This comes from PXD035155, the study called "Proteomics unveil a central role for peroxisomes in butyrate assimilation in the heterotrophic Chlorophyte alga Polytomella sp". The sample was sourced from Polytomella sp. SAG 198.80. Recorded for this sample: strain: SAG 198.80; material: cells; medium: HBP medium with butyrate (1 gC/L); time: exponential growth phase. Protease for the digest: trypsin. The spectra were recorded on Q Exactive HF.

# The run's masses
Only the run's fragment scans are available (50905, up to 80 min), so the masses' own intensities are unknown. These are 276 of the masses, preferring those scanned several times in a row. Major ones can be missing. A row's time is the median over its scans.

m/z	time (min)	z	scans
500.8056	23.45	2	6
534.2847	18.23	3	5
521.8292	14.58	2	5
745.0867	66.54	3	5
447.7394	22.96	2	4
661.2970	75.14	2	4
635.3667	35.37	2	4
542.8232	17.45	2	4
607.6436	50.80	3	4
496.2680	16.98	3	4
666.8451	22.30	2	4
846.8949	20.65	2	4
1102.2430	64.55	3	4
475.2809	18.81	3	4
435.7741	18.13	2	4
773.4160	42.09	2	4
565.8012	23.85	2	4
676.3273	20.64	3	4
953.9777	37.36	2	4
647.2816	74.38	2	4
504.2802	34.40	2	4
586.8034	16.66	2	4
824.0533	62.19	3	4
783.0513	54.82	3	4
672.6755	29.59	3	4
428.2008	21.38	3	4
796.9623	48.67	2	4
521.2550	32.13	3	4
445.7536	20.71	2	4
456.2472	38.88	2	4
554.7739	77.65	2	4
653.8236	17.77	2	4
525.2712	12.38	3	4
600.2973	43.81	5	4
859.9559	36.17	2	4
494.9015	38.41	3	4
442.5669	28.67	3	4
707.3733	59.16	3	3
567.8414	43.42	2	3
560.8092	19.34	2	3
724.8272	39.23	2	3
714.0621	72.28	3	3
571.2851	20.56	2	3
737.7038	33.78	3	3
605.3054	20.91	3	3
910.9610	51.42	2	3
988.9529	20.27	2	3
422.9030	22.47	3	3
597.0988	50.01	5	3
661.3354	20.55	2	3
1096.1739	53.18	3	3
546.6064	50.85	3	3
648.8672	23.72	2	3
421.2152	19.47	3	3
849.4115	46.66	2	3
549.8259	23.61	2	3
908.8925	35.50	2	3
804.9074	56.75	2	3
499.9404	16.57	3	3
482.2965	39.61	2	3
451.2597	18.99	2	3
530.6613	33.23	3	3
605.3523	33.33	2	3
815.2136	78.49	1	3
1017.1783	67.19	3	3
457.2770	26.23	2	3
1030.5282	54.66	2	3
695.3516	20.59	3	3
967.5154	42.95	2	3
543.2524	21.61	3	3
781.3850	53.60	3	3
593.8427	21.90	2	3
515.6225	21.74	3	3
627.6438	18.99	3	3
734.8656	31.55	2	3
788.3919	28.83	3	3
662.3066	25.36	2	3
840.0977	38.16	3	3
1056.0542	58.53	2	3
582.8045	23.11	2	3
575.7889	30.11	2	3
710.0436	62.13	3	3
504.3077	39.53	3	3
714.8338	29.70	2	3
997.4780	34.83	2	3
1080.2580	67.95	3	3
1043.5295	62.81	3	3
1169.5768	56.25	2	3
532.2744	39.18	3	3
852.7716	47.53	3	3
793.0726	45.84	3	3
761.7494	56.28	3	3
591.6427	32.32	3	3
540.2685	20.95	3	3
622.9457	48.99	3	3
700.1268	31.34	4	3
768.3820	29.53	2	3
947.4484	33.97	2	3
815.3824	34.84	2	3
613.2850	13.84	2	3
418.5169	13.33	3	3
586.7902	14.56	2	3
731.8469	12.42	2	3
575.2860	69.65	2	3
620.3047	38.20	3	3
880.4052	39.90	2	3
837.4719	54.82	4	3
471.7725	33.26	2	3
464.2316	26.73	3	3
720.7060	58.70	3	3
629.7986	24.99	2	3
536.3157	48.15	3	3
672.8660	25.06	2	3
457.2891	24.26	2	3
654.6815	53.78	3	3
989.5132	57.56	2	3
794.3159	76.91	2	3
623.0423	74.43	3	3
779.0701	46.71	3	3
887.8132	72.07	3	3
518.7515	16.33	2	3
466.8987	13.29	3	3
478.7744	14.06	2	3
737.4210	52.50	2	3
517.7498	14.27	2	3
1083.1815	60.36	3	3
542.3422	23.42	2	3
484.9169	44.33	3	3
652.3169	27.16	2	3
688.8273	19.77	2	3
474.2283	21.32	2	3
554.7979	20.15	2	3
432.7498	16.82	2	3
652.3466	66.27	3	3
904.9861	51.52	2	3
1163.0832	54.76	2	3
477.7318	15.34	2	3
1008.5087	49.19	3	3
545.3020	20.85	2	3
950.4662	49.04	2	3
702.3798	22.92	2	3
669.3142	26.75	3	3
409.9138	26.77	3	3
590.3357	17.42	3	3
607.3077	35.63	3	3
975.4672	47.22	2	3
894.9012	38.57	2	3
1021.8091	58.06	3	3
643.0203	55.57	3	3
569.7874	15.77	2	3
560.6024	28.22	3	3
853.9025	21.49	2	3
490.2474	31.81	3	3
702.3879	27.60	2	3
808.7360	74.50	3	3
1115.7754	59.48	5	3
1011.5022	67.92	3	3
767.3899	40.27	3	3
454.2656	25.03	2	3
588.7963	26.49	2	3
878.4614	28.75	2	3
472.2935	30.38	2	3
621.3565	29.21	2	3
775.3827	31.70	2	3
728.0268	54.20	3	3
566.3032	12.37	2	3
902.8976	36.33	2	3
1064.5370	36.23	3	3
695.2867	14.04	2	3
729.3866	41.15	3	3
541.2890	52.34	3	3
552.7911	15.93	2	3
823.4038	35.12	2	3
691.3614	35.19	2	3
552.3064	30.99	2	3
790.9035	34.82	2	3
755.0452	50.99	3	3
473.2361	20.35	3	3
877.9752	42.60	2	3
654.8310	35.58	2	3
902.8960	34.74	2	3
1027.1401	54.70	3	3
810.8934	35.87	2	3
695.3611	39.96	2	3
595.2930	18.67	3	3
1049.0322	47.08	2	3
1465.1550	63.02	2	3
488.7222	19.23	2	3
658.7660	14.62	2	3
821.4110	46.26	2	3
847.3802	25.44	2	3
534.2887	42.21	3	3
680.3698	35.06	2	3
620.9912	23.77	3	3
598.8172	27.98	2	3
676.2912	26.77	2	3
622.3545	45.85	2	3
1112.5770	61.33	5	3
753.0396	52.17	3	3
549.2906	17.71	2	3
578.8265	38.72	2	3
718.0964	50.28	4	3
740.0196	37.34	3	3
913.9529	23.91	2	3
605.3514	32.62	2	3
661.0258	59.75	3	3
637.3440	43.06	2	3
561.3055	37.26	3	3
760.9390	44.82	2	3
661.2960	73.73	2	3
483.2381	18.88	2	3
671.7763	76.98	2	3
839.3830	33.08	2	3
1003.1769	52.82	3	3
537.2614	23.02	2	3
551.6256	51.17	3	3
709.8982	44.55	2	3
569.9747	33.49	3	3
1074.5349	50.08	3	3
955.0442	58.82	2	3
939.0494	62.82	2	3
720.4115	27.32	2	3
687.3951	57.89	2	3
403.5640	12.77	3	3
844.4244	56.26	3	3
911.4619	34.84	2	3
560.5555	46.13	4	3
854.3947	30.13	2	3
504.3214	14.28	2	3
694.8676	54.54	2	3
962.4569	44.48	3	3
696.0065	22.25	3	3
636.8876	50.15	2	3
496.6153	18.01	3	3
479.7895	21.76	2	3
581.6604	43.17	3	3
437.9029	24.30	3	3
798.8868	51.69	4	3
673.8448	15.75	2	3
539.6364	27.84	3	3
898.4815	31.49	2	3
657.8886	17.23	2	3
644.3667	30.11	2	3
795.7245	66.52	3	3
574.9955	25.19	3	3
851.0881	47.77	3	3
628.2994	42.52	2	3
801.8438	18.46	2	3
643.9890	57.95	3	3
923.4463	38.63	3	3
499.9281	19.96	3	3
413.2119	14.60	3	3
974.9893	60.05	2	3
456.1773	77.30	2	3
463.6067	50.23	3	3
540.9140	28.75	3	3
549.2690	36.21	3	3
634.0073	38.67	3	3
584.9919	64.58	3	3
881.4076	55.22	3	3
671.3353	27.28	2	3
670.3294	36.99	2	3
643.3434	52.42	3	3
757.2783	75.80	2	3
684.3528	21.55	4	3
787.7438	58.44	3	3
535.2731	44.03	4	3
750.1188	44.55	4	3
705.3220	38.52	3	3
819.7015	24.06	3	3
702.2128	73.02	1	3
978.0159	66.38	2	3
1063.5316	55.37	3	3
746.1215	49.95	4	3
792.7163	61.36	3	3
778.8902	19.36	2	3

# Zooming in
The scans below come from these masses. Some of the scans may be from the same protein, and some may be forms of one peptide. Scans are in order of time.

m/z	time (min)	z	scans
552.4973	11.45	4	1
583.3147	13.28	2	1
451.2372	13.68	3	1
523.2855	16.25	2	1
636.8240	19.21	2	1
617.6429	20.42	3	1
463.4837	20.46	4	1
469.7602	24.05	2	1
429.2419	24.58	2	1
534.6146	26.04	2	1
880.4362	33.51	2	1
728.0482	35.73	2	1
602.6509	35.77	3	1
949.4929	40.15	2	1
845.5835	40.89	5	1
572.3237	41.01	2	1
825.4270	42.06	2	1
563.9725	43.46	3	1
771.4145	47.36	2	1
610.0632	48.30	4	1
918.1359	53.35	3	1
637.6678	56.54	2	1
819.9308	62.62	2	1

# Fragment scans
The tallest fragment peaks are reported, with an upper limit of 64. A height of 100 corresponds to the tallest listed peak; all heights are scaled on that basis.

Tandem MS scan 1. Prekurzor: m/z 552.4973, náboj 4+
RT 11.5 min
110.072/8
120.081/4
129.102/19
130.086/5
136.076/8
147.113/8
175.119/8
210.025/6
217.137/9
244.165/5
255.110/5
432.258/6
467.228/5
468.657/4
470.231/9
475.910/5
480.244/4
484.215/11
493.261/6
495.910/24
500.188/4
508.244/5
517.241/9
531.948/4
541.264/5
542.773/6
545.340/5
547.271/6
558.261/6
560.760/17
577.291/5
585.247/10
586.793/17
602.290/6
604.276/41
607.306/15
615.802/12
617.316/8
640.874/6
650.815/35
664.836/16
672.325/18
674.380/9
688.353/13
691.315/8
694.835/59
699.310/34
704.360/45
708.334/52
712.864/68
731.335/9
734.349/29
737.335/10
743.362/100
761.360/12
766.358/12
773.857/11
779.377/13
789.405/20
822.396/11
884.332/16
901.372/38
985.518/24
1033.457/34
Ion assignments:
175.119,y(1) +R
432.258,y(3) +KE
545.340,y(4) +L
674.380,y(5) +E
789.405,y(6) +D
517.241,y(8)^2+ +DE
560.760,y(9)^2+ +S
604.276,y(10)^2+ +S
484.215,b(4)
699.310,b(6) +TN
901.372,b(8) +SD
508.244,y(8)-18^2+
255.110,b(2)-17
884.332,b(8)-17
Putative peptide: DRPDTNSDVSSDEDELKER
Conf.: 99%
Source protein: Ubiquitin conjugation factor E4 core domain-containing protein (PPAR00522_LOCUS21428, A0A7S0YT21, Polytomella parva)

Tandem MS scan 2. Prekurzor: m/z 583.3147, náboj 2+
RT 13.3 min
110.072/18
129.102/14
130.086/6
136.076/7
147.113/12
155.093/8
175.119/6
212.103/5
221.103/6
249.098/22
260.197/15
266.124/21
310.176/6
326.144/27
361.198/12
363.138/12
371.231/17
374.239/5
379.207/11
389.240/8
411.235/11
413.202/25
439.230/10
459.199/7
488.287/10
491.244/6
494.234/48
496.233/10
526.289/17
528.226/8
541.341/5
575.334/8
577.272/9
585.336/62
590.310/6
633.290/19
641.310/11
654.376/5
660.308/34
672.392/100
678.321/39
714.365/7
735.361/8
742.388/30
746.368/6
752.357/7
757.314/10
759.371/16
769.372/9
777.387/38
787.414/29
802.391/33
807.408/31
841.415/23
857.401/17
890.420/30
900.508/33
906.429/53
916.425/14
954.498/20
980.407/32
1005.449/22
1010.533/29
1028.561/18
Ion assignments:
147.113,y(1) +K
260.197,y(2) +L
389.240,y(3) +E
575.334,y(5) +SV
672.392,y(6) +P
787.414,y(7) +D
900.508,y(8) +I
1028.561,y(9) +Q
266.124,b(2) +HQ
379.207,b(3) +I
494.234,b(4) +D
678.321,b(6) +PS
777.387,b(7) +V
906.429,b(8) +E
129.102,y(1)-18
130.086,y(1)-17
371.231,y(3)-18
654.376,y(6)-18
249.098,b(2)-17
361.198,b(3)-18
660.308,b(6)-18
759.371,b(7)-18
413.202,internal-IDPS
526.289,internal-PSVEL
110.072,imm. H
Putative peptide: HQIDPSVELK
Conf.: 99%
Source protein: 50S ribosomal protein L17 (PPAR00522_LOCUS12976, A0A7S0V9G9, Polytomella parva)

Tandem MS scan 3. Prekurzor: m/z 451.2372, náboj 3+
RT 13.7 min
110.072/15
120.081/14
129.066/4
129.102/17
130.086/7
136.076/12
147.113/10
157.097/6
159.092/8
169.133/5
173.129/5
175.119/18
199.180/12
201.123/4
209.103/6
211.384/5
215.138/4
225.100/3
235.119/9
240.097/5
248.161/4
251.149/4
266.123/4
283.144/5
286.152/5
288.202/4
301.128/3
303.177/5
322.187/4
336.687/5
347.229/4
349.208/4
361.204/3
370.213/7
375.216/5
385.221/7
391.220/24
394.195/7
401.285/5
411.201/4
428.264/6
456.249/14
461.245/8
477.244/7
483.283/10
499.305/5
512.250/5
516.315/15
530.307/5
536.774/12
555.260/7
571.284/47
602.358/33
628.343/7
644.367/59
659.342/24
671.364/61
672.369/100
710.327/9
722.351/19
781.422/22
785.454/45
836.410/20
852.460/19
Ion assignments:
175.119,y(1) +R
288.202,y(2) +I
401.285,y(3) +I
516.315,y(4) +D
644.367,y(5) +Q
781.422,y(6) +H
391.220,y(6)^2+
852.460,y(7) +A
483.283,y(8)^2+ +L
240.097,b(2)-18
322.187,internal-LAH
110.072,imm. H
Putative peptide: EQELAHQDIIR
Conf.: 99%
Source protein: Growth arrest-specific protein 8 domain-containing protein (PPAR00522_LOCUS6208, A0A7S0URD1, Polytomella parva)

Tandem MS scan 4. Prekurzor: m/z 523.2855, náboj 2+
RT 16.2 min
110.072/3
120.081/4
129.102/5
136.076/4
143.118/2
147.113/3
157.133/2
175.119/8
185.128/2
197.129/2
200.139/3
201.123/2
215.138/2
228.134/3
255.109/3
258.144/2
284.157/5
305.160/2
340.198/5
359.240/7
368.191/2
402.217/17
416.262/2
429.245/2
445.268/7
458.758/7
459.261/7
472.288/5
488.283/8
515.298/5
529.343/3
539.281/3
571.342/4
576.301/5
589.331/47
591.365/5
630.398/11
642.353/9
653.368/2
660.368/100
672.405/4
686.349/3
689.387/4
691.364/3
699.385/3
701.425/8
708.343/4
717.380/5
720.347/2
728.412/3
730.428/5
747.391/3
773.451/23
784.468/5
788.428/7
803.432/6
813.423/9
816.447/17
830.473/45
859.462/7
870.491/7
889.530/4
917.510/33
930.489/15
Ion assignments:
175.119,y(1) +R
359.240,y(3) +AL
488.283,y(4) +E
589.331,y(5) +T
660.368,y(6) +A
773.451,y(7) +L
830.473,y(8) +G
917.510,y(9) +S
459.261,y(9)^2+
642.353,y(6)-18
255.109,b(4)-18
368.191,b(5)-18
157.133,internal-LA-28
185.128,internal-LA
258.144,internal-SGL
Putative peptide: GASGLATEALR
Conf.: 99%
Source protein: acetyl-CoA carboxytransferase (PPAR00522_LOCUS15319, A0A7S0YKQ0, Polytomella parva)

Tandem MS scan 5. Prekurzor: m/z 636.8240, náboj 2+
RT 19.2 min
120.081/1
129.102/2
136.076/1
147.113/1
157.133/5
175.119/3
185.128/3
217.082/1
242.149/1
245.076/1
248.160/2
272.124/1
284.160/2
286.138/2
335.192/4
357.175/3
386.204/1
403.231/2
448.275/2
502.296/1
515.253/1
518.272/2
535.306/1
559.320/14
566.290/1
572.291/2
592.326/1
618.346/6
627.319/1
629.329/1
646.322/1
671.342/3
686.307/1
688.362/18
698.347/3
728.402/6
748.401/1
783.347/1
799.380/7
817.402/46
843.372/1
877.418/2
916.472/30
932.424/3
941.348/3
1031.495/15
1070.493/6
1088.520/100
Ion assignments:
175.119,y(1) +R
403.231,y(3) +VE
502.296,y(4) +V
559.320,y(5) +G
688.362,y(6) +E
817.402,y(7) +E
916.472,y(8) +V
1031.495,y(9) +D
1088.520,y(10) +G
185.128,b(2) +AL
242.149,b(3) +G
357.175,b(4) +D
386.204,y(3)-17
157.133,a(2)
272.124,internal-GDV
286.138,internal-LGD
Putative peptide: ALGDVEEGVVER
Conf.: 99%
Source protein: aspartyl aminopeptidase (PPAR00522_LOCUS1996, A0A7S0UPF8, Polytomella parva)

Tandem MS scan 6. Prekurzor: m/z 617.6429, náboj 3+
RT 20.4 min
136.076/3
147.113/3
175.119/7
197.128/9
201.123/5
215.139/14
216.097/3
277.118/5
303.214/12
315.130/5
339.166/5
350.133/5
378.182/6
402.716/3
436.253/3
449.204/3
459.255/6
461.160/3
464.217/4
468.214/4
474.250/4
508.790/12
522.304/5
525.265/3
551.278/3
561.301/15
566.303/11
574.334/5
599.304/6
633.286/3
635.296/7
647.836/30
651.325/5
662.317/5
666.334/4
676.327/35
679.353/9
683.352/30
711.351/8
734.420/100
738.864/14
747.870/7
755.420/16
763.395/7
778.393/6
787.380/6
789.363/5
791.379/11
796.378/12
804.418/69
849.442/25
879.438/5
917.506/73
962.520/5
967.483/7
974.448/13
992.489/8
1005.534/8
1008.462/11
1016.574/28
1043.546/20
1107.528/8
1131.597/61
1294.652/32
Ion assignments:
175.119,y(1) +R
303.214,y(2) +K
561.301,y(4) +EE
676.327,y(5) +D
804.418,y(6) +K
402.716,y(6)^2+
917.506,y(7) +L
459.255,y(7)^2+
1016.574,y(8) +V
508.790,y(8)^2+
1131.597,y(9) +D
566.303,y(9)^2+
1294.652,y(10) +Y
647.836,y(10)^2+
683.352,y(11)^2+ +A
747.870,y(12)^2+ +E
738.864,y(12)-18^2+
796.378,y(13)-17^2+
339.166,b(3)-18
468.214,b(4)-18
215.139,a(2)
315.130,internal-NEA
350.133,internal-AYD
449.204,internal-AYDV
136.076,imm. Y
Putative peptide: EINEAYDVLKDEEKR
Conf.: 99%
Source protein: Uncharacterized protein (PPAR00522_LOCUS21770, A0A7S0VLS2, Polytomella parva)

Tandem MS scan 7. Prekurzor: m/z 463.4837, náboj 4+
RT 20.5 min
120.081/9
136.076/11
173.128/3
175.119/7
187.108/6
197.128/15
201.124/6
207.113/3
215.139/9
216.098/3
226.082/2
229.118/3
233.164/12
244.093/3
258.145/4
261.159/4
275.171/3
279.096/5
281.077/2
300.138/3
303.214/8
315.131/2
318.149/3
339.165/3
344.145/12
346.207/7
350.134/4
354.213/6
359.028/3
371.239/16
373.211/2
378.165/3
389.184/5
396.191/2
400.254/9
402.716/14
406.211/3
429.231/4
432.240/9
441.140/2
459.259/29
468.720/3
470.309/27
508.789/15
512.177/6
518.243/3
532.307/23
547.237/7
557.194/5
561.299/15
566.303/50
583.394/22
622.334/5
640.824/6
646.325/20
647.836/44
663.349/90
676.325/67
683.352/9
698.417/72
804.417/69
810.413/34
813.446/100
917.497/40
Same neutral mass as scan 6, at another charge and at about the same time. Recurring here: that scan's y(6), y(6)^2+, y(7), y(7)^2+, y(8)^2+, y(9)^2+, y(10)^2+ and y(11)^2+.
Ion assignments:
175.119,y(1) +R
303.214,y(2) +K
561.299,y(4) +EE
676.325,y(5) +D
804.417,y(6) +K
402.716,y(6)^2+
917.497,y(7) +L
459.259,y(7)^2+
508.789,y(8)^2+ +V
566.303,y(9)^2+ +D
647.836,y(10)^2+ +Y
683.352,y(11)^2+ +A
339.165,b(3)-18
215.139,a(2)
315.131,internal-NEA
350.134,internal-AYD
378.165,internal-YDV
136.076,imm. Y
Putative peptide: EINEAYDVLKDEEKR
Conf.: 99%
Source protein: Uncharacterized protein (PPAR00522_LOCUS21770, A0A7S0VLS2, Polytomella parva)

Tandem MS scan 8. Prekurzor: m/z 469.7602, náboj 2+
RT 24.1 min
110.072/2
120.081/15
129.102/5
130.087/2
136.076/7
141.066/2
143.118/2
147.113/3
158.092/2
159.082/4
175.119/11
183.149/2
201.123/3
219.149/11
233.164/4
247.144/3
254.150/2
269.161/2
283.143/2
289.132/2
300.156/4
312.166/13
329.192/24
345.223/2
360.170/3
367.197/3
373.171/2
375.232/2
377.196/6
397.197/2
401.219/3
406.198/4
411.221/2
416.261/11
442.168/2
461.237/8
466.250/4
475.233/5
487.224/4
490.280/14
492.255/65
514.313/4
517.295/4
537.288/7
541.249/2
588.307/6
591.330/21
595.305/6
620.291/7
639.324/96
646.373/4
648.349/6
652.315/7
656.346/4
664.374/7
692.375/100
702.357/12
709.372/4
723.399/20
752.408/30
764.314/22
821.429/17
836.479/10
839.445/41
Ion assignments:
175.119,y(1) +R
377.196,y(3) +AM
490.280,y(4) +L
591.330,y(5) +T
692.375,y(6) +T
839.445,y(7) +F
247.144,b(2) +VF
158.092,y(1)-17
289.132,y(2)-17
360.170,y(3)-17
821.429,y(7)-18
411.221,y(7)-18^2+
219.149,a(2)
120.081,imm. F
Putative peptide: VFTTLAMR
Conf.: 99%
Source protein: 50S ribosomal protein L17 (PPAR00522_LOCUS12976, A0A7S0V9G9, Polytomella parva)

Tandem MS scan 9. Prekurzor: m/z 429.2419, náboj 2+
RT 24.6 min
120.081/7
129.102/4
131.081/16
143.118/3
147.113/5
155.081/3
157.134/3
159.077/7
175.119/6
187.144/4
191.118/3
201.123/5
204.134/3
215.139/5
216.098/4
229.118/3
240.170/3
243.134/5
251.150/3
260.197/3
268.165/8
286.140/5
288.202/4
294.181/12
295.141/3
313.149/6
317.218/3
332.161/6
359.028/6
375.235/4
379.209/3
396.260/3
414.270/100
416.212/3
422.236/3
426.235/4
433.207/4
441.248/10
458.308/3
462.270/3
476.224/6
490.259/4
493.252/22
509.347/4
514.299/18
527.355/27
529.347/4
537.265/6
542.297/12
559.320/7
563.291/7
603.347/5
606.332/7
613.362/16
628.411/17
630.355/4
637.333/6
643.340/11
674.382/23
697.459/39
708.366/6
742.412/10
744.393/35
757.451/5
Ion assignments:
147.113,y(1) +K
294.181,y(2) +F
441.248,y(3) +F
542.297,y(4) +T
643.340,y(5) +T
744.393,y(6) +T
215.139,b(2) +IT
129.102,y(1)-18
187.144,a(2)
120.081,imm. F
Putative peptide: ITTTFFK
Conf.: 99%
Source protein: 50S ribosomal protein L17 (PPAR00522_LOCUS12976, A0A7S0V9G9, Polytomella parva)

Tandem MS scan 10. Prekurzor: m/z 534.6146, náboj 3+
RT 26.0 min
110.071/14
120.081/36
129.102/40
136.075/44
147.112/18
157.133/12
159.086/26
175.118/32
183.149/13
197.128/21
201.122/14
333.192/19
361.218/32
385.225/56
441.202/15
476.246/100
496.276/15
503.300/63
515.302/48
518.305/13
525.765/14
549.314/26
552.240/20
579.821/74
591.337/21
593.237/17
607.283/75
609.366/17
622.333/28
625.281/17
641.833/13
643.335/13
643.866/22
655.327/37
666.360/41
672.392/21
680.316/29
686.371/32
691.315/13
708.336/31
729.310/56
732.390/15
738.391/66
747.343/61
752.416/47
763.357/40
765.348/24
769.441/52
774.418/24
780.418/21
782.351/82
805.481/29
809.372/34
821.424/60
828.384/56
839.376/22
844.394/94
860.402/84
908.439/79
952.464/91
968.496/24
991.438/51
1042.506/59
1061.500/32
Ion assignments:
175.118,y(1) +R
672.392,y(5)
769.441,y(6) +P
385.225,y(6)^2+
515.302,y(8)^2+ +FL
579.821,y(9)^2+ +E
643.866,y(10)^2+ +K
496.276,y(12)^3+ +AE
752.416,y(6)-17
120.081,imm. F
Putative peptide: DAEKEFLPPFRPR
Conf.: 85%
Other contenders: none of these (confidence 15%)
Source protein: aspartyl aminopeptidase (PPAR00522_LOCUS1996, A0A7S0UPF8, Polytomella parva)

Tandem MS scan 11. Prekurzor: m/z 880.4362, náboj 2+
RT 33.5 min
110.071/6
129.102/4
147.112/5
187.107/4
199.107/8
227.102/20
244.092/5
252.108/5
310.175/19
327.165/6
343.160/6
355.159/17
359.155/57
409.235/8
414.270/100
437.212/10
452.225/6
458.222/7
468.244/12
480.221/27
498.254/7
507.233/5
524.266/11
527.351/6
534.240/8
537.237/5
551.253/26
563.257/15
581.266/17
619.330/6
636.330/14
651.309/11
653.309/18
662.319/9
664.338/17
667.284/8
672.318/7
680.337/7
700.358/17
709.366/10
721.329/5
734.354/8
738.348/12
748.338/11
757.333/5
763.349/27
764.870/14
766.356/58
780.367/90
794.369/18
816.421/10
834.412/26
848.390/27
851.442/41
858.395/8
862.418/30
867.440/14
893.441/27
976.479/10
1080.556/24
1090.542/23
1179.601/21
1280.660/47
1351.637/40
Ion assignments:
147.112,y(1) +K
310.175,y(2) +Y
524.266,y(4) +DV
653.309,y(5) +E
867.440,y(7) +TL
1080.556,y(9) +NV
1280.660,y(11) +TV
709.366,y(12)^2+ +H
343.160,b(3) +DVQ
480.221,b(4) +H
581.266,b(5) +T
680.337,b(6) +V
794.369,b(7) +N
893.441,b(8) +V
1351.637,b(12)
129.102,y(1)-18
700.358,y(12)-18^2+
563.257,b(5)-18
662.319,b(6)-18
976.479,b(9)-18
1090.542,b(10)-17
187.107,a(2)
452.225,a(4)
110.071,imm. H
Putative peptide: DVQHTVNVTLEDVYK
Conf.: 90%
Source protein: Uncharacterized protein (PPAR00522_LOCUS21770, A0A7S0VLS2, Polytomella parva)

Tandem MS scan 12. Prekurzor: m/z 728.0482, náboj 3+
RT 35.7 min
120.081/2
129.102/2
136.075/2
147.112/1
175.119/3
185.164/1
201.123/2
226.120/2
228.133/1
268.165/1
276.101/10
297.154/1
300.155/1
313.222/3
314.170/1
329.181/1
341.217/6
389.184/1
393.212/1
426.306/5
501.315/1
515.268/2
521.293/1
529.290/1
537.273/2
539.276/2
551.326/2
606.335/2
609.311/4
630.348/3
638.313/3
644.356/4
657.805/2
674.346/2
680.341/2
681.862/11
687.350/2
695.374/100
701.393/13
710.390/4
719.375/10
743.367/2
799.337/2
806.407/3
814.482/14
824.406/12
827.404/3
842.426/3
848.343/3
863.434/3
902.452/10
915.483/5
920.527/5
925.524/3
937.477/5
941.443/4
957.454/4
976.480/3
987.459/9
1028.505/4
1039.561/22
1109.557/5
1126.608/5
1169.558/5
Ion assignments:
175.119,y(1) +R
501.315,y(4) +LVN
630.348,y(5) +E
701.393,y(6) +A
814.482,y(7) +I
1126.608,y(10) +SPQ
806.407,y(15)^2+
313.222,b(3) +KIA
743.367,b(7)
842.426,b(8) +V
957.454,b(9) +D
925.524,y(8)-17
824.406,b(8)-18
Putative peptide: KIAEEN[+0.9840]GVDVSPQIAELVNR
Conf.: 95%
Source protein: acetyl-CoA carboxytransferase (PPAR00522_LOCUS15319, A0A7S0YKQ0, Polytomella parva)

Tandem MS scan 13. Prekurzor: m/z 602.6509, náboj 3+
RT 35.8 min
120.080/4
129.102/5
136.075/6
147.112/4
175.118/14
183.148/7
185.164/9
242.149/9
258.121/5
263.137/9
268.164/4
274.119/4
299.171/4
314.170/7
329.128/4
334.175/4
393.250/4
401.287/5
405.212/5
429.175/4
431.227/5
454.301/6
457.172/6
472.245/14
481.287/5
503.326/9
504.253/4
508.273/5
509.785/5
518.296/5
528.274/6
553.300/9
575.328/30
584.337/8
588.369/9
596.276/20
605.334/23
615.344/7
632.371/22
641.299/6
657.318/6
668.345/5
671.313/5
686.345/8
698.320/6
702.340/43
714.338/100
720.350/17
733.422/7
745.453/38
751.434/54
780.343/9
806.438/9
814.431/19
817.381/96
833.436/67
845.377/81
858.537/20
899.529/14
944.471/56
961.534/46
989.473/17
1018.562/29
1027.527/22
Ion assignments:
147.112,y(1) +K
588.369,y(6)
751.434,y(7) +Y
481.287,y(9)^2+ +PI
528.274,b(4)
657.318,b(5) +E
714.338,b(6) +G
845.377,b(7) +M
129.102,y(1)-18
733.422,y(7)-18
686.345,a(6)
817.381,a(7)
242.149,internal-GLA
334.175,internal-IYG
405.212,internal-YGLA
431.227,internal-PIYG
615.344,internal-PIYGLA
136.075,imm. Y
Putative peptide: RIEEEGMPIYGLALSK
Conf.: 90%
Source protein: Uncharacterized protein (PPAR00522_LOCUS21770, A0A7S0VLS2, Polytomella parva)

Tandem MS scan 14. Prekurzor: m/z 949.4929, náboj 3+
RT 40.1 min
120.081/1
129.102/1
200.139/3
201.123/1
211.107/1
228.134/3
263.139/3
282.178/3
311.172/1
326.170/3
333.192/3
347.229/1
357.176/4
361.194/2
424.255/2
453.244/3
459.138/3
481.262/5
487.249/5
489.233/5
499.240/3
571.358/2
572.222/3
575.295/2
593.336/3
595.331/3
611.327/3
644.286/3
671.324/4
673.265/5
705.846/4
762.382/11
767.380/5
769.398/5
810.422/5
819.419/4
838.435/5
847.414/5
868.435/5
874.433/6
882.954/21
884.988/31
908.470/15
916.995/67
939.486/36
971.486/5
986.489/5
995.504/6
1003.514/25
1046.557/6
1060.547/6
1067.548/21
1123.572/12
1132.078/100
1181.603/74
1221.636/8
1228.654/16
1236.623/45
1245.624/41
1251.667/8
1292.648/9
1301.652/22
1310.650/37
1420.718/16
Ion assignments:
611.327,y(5)
995.504,y(8) +NNR
1123.572,y(9) +Q
705.846,y(12)^2+ +SAE
762.382,y(13)^2+ +I
882.954,y(15)^2+ +QL
939.486,y(16)^2+ +I
1003.514,y(17)^2+ +Q
1067.548,y(18)^2+ +Q
1132.078,y(19)^2+ +E
1181.603,y(20)^2+ +V
1245.624,y(21)^2+ +Q
228.134,b(2) +NL
357.176,b(3) +E
810.422,y(14)-17^2+
874.433,y(15)-17^2+
1236.623,y(21)-18^2+
1301.652,y(22)-17^2+
211.107,b(2)-17
200.139,a(2)
201.123,internal-IS
Putative peptide: NLEQVEQQIQLISAEQNNRPNPQR
Conf.: 99%
Source protein: Ubiquitin conjugation factor E4 core domain-containing protein (PPAR00522_LOCUS21428, A0A7S0YT21, Polytomella parva)

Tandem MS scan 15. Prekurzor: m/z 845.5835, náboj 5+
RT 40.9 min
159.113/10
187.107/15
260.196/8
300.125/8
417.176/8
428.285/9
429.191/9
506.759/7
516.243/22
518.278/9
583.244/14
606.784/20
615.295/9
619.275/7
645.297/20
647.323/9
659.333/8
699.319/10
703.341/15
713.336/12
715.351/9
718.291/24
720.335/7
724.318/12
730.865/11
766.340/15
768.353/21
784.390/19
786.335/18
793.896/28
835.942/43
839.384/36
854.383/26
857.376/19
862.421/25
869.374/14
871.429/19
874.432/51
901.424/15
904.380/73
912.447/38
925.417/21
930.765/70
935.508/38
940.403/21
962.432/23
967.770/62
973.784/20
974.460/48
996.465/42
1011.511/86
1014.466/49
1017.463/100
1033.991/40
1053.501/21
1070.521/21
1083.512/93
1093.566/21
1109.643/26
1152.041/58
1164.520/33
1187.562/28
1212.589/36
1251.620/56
Ion assignments:
260.196,y(2) +LK
518.278,y(4) +EE
647.323,y(5) +E
1011.511,y(8) +HNI
793.896,y(13)^2+
862.421,y(14)^2+ +H
1033.991,y(17)^2+ +EDV
1083.512,y(18)^2+ +V
1152.041,y(19)^2+ +H
1187.562,y(20)^2+ +A
930.765,y(24)^3+
973.784,y(25)^3+ +E
1017.463,y(26)^3+ +M
187.107,b(2) +SV
1093.566,y(9)-17
159.113,a(2)
417.176,internal-PMTS
Putative peptide: SVMPMTSPSANAMETEADAHVEDVHNFNTVHNIEEELK
Conf.: 90%
Source protein: Uncharacterized protein (PPAR00522_LOCUS21770, A0A7S0VLS2, Polytomella parva)

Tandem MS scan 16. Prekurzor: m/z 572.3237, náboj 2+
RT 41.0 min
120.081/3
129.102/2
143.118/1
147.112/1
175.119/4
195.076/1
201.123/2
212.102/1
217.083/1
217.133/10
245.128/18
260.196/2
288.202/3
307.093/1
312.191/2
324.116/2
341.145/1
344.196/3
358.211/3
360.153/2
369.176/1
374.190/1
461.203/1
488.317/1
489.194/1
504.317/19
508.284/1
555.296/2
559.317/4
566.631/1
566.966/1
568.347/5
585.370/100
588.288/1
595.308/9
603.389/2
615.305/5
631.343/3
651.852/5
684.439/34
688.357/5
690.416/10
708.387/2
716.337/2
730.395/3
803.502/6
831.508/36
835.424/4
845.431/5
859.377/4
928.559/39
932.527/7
Ion assignments:
147.112,y(1) +K
260.196,y(2) +L
504.317,y(4) +PF
603.389,y(5) +V
690.416,y(6) +S
803.502,y(7) +I
212.102,b(2) +NP
341.145,b(3) +E
129.102,y(1)-18
195.076,b(2)-17
324.116,b(3)-17
120.081,imm. F
Putative peptide: NPEISVPFLK
Conf.: 90%
Source protein: Peptidase M1 leukotriene A4 hydrolase/aminopeptidase C-terminal domain-containing protein (PPAR00522_LOCUS21835, A0A7S0VL87, Polytomella parva)

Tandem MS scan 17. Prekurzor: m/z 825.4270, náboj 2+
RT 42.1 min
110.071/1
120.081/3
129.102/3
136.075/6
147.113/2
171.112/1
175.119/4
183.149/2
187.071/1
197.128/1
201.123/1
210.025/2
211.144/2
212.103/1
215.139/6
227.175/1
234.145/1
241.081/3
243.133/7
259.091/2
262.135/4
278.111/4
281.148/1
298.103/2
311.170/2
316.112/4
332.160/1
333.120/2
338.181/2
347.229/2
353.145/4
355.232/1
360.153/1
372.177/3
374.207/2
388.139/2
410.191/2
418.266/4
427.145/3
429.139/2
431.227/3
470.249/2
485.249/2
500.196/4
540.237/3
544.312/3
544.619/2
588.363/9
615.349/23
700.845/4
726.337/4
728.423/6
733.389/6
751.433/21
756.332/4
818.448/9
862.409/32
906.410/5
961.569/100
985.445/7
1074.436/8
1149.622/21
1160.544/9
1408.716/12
Compared with scan 13, this peptide measures about 156.09 Da lighter. The peaks in common include that scan's y(1), y(6) and y(7). Moved by the same mass: that scan's b(4) to 372.177 (b(3) here).
Ion assignments:
147.113,y(1) +K
234.145,y(2) +S
347.229,y(3) +L
418.266,y(4) +A
588.363,y(6) +GL
751.433,y(7) +Y
961.569,y(9) +PI
1149.622,y(11) +GM
243.133,b(2) +IE
372.177,b(3) +E
129.102,y(1)-18
540.237,b(5)-18
215.139,a(2)
171.112,internal-GL
183.149,internal-PI-28
187.071,internal-EG
201.123,internal-LS
211.144,internal-PI
241.081,internal-EE-18
259.091,internal-EE
298.103,internal-EEG-18
316.112,internal-EEG
355.232,internal-GLAL
374.207,internal-PIY
431.227,internal-PIYG
544.312,internal-PIYGL
615.349,internal-PIYGLA
136.075,imm. Y
Putative peptide: IEEEGMPIYGLALSK
Conf.: 99%
Source protein: Uncharacterized protein (PPAR00522_LOCUS21770, A0A7S0VLS2, Polytomella parva)

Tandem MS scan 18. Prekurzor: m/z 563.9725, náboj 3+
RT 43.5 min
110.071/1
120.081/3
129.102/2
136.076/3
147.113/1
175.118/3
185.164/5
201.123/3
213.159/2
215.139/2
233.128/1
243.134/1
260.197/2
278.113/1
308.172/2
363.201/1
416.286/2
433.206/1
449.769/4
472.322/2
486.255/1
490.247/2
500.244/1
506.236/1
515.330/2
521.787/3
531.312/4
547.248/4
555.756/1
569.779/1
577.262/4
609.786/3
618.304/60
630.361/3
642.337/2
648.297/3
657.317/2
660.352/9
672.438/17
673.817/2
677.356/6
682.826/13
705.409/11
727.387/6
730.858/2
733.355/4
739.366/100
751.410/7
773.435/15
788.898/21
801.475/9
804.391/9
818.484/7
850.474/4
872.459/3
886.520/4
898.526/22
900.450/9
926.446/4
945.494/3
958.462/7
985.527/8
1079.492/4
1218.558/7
Ion assignments:
147.113,y(1) +K
260.197,y(2) +L
416.286,y(4) +GV
531.312,y(5) +D
660.352,y(6) +E
773.435,y(7) +L
886.520,y(8) +L
733.355,b(7)
804.391,b(8) +A
642.337,y(6)-18
900.450,b(9)-17
657.317,b(13)-18^2+
129.102,a(2)
120.081,imm. F
Putative peptide: GVKDEGFALLEDGVLK
Conf.: 99%
Source protein: Uncharacterized protein (PPAR00522_LOCUS18239, A0A7S0YP96, Polytomella parva)

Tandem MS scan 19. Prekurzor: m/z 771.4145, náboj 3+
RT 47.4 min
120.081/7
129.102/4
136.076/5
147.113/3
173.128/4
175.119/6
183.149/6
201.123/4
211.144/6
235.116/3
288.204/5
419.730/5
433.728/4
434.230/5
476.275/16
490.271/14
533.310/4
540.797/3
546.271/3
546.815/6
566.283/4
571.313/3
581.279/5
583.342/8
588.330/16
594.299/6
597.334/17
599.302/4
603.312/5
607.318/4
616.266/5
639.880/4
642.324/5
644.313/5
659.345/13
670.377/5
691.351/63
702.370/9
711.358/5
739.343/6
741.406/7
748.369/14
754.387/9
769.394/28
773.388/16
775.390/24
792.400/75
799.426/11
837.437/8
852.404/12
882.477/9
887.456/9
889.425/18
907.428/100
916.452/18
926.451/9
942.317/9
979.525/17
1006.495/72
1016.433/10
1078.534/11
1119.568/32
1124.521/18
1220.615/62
Ion assignments:
175.119,y(1) +R
594.299,y(6)
691.351,y(7) +P
792.400,y(8) +T
907.428,y(9) +D
1006.495,y(10) +V
1119.568,y(11) +L
1220.615,y(12) +T
599.302,b(5)
769.394,b(7) +GL
433.728,b(8)^2+ +P
979.525,b(9) +I
490.271,b(9)^2+
546.815,b(10)^2+ +I
597.334,b(11)^2+ +T
889.425,y(9)-18
581.279,b(5)-18
588.330,b(11)-18^2+
741.406,a(7)
183.149,internal-LP-28
211.144,internal-LP
120.081,imm. F
136.076,imm. Y
Putative peptide: HADKFGLPIITLVDTPGAYAGR
Conf.: 99%
Source protein: acetyl-CoA carboxytransferase (PPAR00522_LOCUS15319, A0A7S0YKQ0, Polytomella parva)

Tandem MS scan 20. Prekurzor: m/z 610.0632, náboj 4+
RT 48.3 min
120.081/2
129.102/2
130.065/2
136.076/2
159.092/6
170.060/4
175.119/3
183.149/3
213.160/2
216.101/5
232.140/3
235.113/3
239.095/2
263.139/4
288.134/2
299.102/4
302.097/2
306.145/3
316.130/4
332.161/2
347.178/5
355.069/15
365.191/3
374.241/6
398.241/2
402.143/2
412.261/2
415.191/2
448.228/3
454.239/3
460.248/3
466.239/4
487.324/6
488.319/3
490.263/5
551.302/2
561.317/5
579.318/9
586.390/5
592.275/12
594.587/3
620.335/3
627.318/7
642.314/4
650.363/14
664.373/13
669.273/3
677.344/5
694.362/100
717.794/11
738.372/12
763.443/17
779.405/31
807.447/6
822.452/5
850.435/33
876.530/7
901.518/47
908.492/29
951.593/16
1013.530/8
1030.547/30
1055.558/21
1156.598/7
Ion assignments:
175.119,y(1) +R
232.140,y(2) +G
460.248,y(4) +LD
694.362,y(6) +PH
807.447,y(7) +I
908.492,y(8) +T
1055.558,y(9) +F
1156.598,y(10) +T
365.191,b(3) +HNL
466.239,b(4) +T
579.318,b(5) +L
650.363,b(6) +A
779.405,b(7) +E
850.435,b(8) +A
677.344,y(6)-17
620.335,y(11)-18^2+
347.178,b(3)-18
448.228,b(4)-18
561.317,b(5)-18
120.081,imm. F
Putative peptide: HNLTLAEALC[+57.0215]GTTFTIPHLDGR
Conf.: 99%
Source protein: Uncharacterized protein (PPAR00522_LOCUS21770, A0A7S0VLS2, Polytomella parva)

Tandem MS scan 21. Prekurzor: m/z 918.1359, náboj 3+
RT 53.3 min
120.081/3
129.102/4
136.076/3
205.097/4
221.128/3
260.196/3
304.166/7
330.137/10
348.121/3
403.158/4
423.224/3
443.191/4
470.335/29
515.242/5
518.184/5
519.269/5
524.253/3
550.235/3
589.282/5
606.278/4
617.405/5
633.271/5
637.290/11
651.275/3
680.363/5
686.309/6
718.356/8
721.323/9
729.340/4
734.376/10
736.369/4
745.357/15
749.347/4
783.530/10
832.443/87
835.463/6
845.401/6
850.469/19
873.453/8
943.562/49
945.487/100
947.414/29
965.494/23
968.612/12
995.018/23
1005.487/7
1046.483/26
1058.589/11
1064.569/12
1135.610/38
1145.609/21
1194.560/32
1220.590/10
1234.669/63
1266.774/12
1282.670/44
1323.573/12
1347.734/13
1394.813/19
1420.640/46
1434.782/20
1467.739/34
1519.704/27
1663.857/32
Ion assignments:
260.196,y(2) +IK
470.335,y(4) +PL
617.405,y(5) +F
943.562,y(9)
1058.589,y(10) +D
1145.609,y(11) +S
1282.670,y(12) +H
1467.739,y(15) +GGA
734.376,y(15)^2+
1663.857,y(17) +PV
832.443,y(17)^2+
945.487,y(19)^2+ +PE
995.018,y(20)^2+ +V
205.097,b(2) +FG
304.166,b(3) +V
550.235,b(5) +MD
651.275,b(6) +T
129.102,y(1)-18
633.271,b(6)-18
348.121,internal-MDT
423.224,internal-VPEP
519.269,internal-PVGGAH
120.081,imm. F
Putative peptide: FGVMDTIVPEPVGGAHSDPASAFPLIK
Conf.: 99%
Source protein: acetyl-CoA carboxytransferase (PPAR00522_LOCUS15319, A0A7S0YKQ0, Polytomella parva)

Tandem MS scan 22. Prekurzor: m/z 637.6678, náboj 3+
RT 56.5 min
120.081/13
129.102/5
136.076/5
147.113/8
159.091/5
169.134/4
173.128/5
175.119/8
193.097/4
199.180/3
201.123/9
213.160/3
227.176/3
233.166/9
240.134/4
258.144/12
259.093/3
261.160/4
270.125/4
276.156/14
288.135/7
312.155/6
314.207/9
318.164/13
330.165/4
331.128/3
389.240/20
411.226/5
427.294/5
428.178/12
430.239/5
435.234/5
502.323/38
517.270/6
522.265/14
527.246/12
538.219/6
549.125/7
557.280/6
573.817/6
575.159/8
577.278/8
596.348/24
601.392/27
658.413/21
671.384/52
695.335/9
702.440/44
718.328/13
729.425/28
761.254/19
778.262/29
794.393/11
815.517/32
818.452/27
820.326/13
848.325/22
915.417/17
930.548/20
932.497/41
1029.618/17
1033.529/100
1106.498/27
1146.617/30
Ion assignments:
175.119,y(1) +R
671.384,y(6)
818.452,y(7) +F
932.497,y(8) +N
517.270,y(9)^2+ +T
1146.617,y(10) +L
573.817,y(10)^2+
596.348,y(5)-18
288.135,a(2)
120.081,imm. F
159.091,imm. W
Putative peptide: EWLSTFLTNFGPVKDR via the M+1 peak
Conf.: 85%
Other contenders: none of these (confidence 15%)
Source protein: acetyl-CoA carboxytransferase (PPAR00522_LOCUS15319, A0A7S0YKQ0, Polytomella parva)

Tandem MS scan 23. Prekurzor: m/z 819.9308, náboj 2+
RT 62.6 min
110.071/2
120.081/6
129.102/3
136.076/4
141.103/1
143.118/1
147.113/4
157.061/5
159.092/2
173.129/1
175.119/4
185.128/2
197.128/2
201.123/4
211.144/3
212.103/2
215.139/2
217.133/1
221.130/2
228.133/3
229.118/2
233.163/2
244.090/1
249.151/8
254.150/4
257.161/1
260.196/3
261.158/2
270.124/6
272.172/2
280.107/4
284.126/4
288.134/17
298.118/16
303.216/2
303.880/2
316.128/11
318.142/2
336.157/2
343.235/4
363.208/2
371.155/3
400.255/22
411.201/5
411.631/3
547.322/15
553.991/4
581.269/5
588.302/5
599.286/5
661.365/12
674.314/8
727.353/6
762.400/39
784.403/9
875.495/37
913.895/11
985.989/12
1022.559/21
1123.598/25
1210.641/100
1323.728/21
Ion assignments:
147.113,y(1) +K
343.235,y(3) +PV
400.255,y(4) +G
547.322,y(5) +F
661.365,y(6) +N
875.495,y(8) +LT
1022.559,y(9) +F
1123.598,y(10) +T
1210.641,y(11) +S
1323.728,y(12) +L
316.128,b(2) +EW
129.102,y(1)-18
298.118,b(2)-18
411.201,b(3)-18
599.286,b(5)-18
288.134,a(2)
173.129,internal-LS-28
197.128,internal-PV
201.123,internal-LS
215.139,internal-LT
233.163,internal-FL-28
254.150,internal-GPV
261.158,internal-FL
318.142,internal-STF-18
336.157,internal-STF
120.081,imm. F
159.092,imm. W
Putative peptide: EWLSTFLTNFGPVK
Conf.: 99%
Source protein: acetyl-CoA carboxytransferase (PPAR00522_LOCUS15319, A0A7S0YKQ0, Polytomella parva)

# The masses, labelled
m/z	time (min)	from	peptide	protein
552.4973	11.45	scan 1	DRPDTNSDVSSDEDELKER	Ubiquitin conjugation factor E4 core domain-containing protein (A0A7S0YT21)
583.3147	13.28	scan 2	HQIDPSVELK	50S ribosomal protein L17 (A0A7S0V9G9)
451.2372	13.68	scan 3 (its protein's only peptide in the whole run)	EQELAHQDIIR	Growth arrest-specific protein 8 domain-containing protein (A0A7S0URD1) (rests on one peptide)
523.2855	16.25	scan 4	GASGLATEALR	acetyl-CoA carboxytransferase (A0A7S0YKQ0)
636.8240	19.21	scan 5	ALGDVEEGVVER	aspartyl aminopeptidase (A0A7S0UPF8)
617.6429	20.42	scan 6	EINEAYDVLKDEEKR	Uncharacterized protein (A0A7S0VLS2)
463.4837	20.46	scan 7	EINEAYDVLKDEEKR	Uncharacterized protein (A0A7S0VLS2)
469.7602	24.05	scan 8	VFTTLAMR	50S ribosomal protein L17 (A0A7S0V9G9)
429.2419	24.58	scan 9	ITTTFFK	50S ribosomal protein L17 (A0A7S0V9G9)
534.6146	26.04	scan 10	DAEKEFLPPFRPR	aspartyl aminopeptidase (A0A7S0UPF8)
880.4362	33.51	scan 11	DVQHTVNVTLEDVYK	Uncharacterized protein (A0A7S0VLS2)
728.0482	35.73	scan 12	KIAEEN[+0.9840]GVDVSPQIAELVNR	acetyl-CoA carboxytransferase (A0A7S0YKQ0)
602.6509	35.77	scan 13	RIEEEGMPIYGLALSK	Uncharacterized protein (A0A7S0VLS2)
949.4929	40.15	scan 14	NLEQVEQQIQLISAEQNNRPNPQR	Ubiquitin conjugation factor E4 core domain-containing protein (A0A7S0YT21)
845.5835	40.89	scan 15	SVMPMTSPSANAMETEADAHVEDVHNFNTVHNIEEELK	Uncharacterized protein (A0A7S0VLS2)
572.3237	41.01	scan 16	NPEISVPFLK	Peptidase M1 leukotriene A4 hydrolase/aminopeptidase C-terminal domain-containing protein (A0A7S0VL87)
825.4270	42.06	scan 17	IEEEGMPIYGLALSK	Uncharacterized protein (A0A7S0VLS2)
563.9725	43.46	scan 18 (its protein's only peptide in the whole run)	GVKDEGFALLEDGVLK	Uncharacterized protein (A0A7S0YP96) (rests on one peptide)
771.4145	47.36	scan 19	HADKFGLPIITLVDTPGAYAGR	acetyl-CoA carboxytransferase (A0A7S0YKQ0)
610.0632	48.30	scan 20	HNLTLAEALC[+57.0215]GTTFTIPHLDGR	Uncharacterized protein (A0A7S0VLS2)
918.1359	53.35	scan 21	FGVMDTIVPEPVGGAHSDPASAFPLIK	acetyl-CoA carboxytransferase (A0A7S0YKQ0)
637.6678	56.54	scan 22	EWLSTFLTNFGPVKDR via the M+1 peak	acetyl-CoA carboxytransferase (A0A7S0YKQ0)
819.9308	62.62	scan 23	EWLSTFLTNFGPVK	acetyl-CoA carboxytransferase (A0A7S0YKQ0)

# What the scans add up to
- Scans 1 and 14: 2 peptides of Ubiquitin conjugation factor E4 core domain-containing protein (PPAR00522_LOCUS21428, A0A7S0YT21, Polytomella parva). These scans cover residues 584-602 and 643-666 of its 910 residues.
- Scans 2, 8 and 9: 3 peptides of 50S ribosomal protein L17 (PPAR00522_LOCUS12976, A0A7S0V9G9, Polytomella parva). These scans cover residues 46-52, 91-98 and 155-164 of its 187 residues.
- Scans 4, 12, 19, 21, 22 and 23: 6 peptides of acetyl-CoA carboxytransferase (PPAR00522_LOCUS15319, A0A7S0YKQ0, Polytomella parva). These scans cover residues 64-79, 104-123, 226-247, 319-329 and 338-364 of its 410 residues.
- Scans 5 and 10: 2 peptides of aspartyl aminopeptidase (PPAR00522_LOCUS1996, A0A7S0UPF8, Polytomella parva). These scans cover residues 105-116 and 252-264 of its 277 residues.
- Scans 6, 7, 11, 13, 15, 17 and 20: 6 peptides of Uncharacterized protein (PPAR00522_LOCUS21770, A0A7S0VLS2, Polytomella parva). These scans cover residues 77-91, 138-152, 294-315, 334-349 and 374-411 of its 447 residues.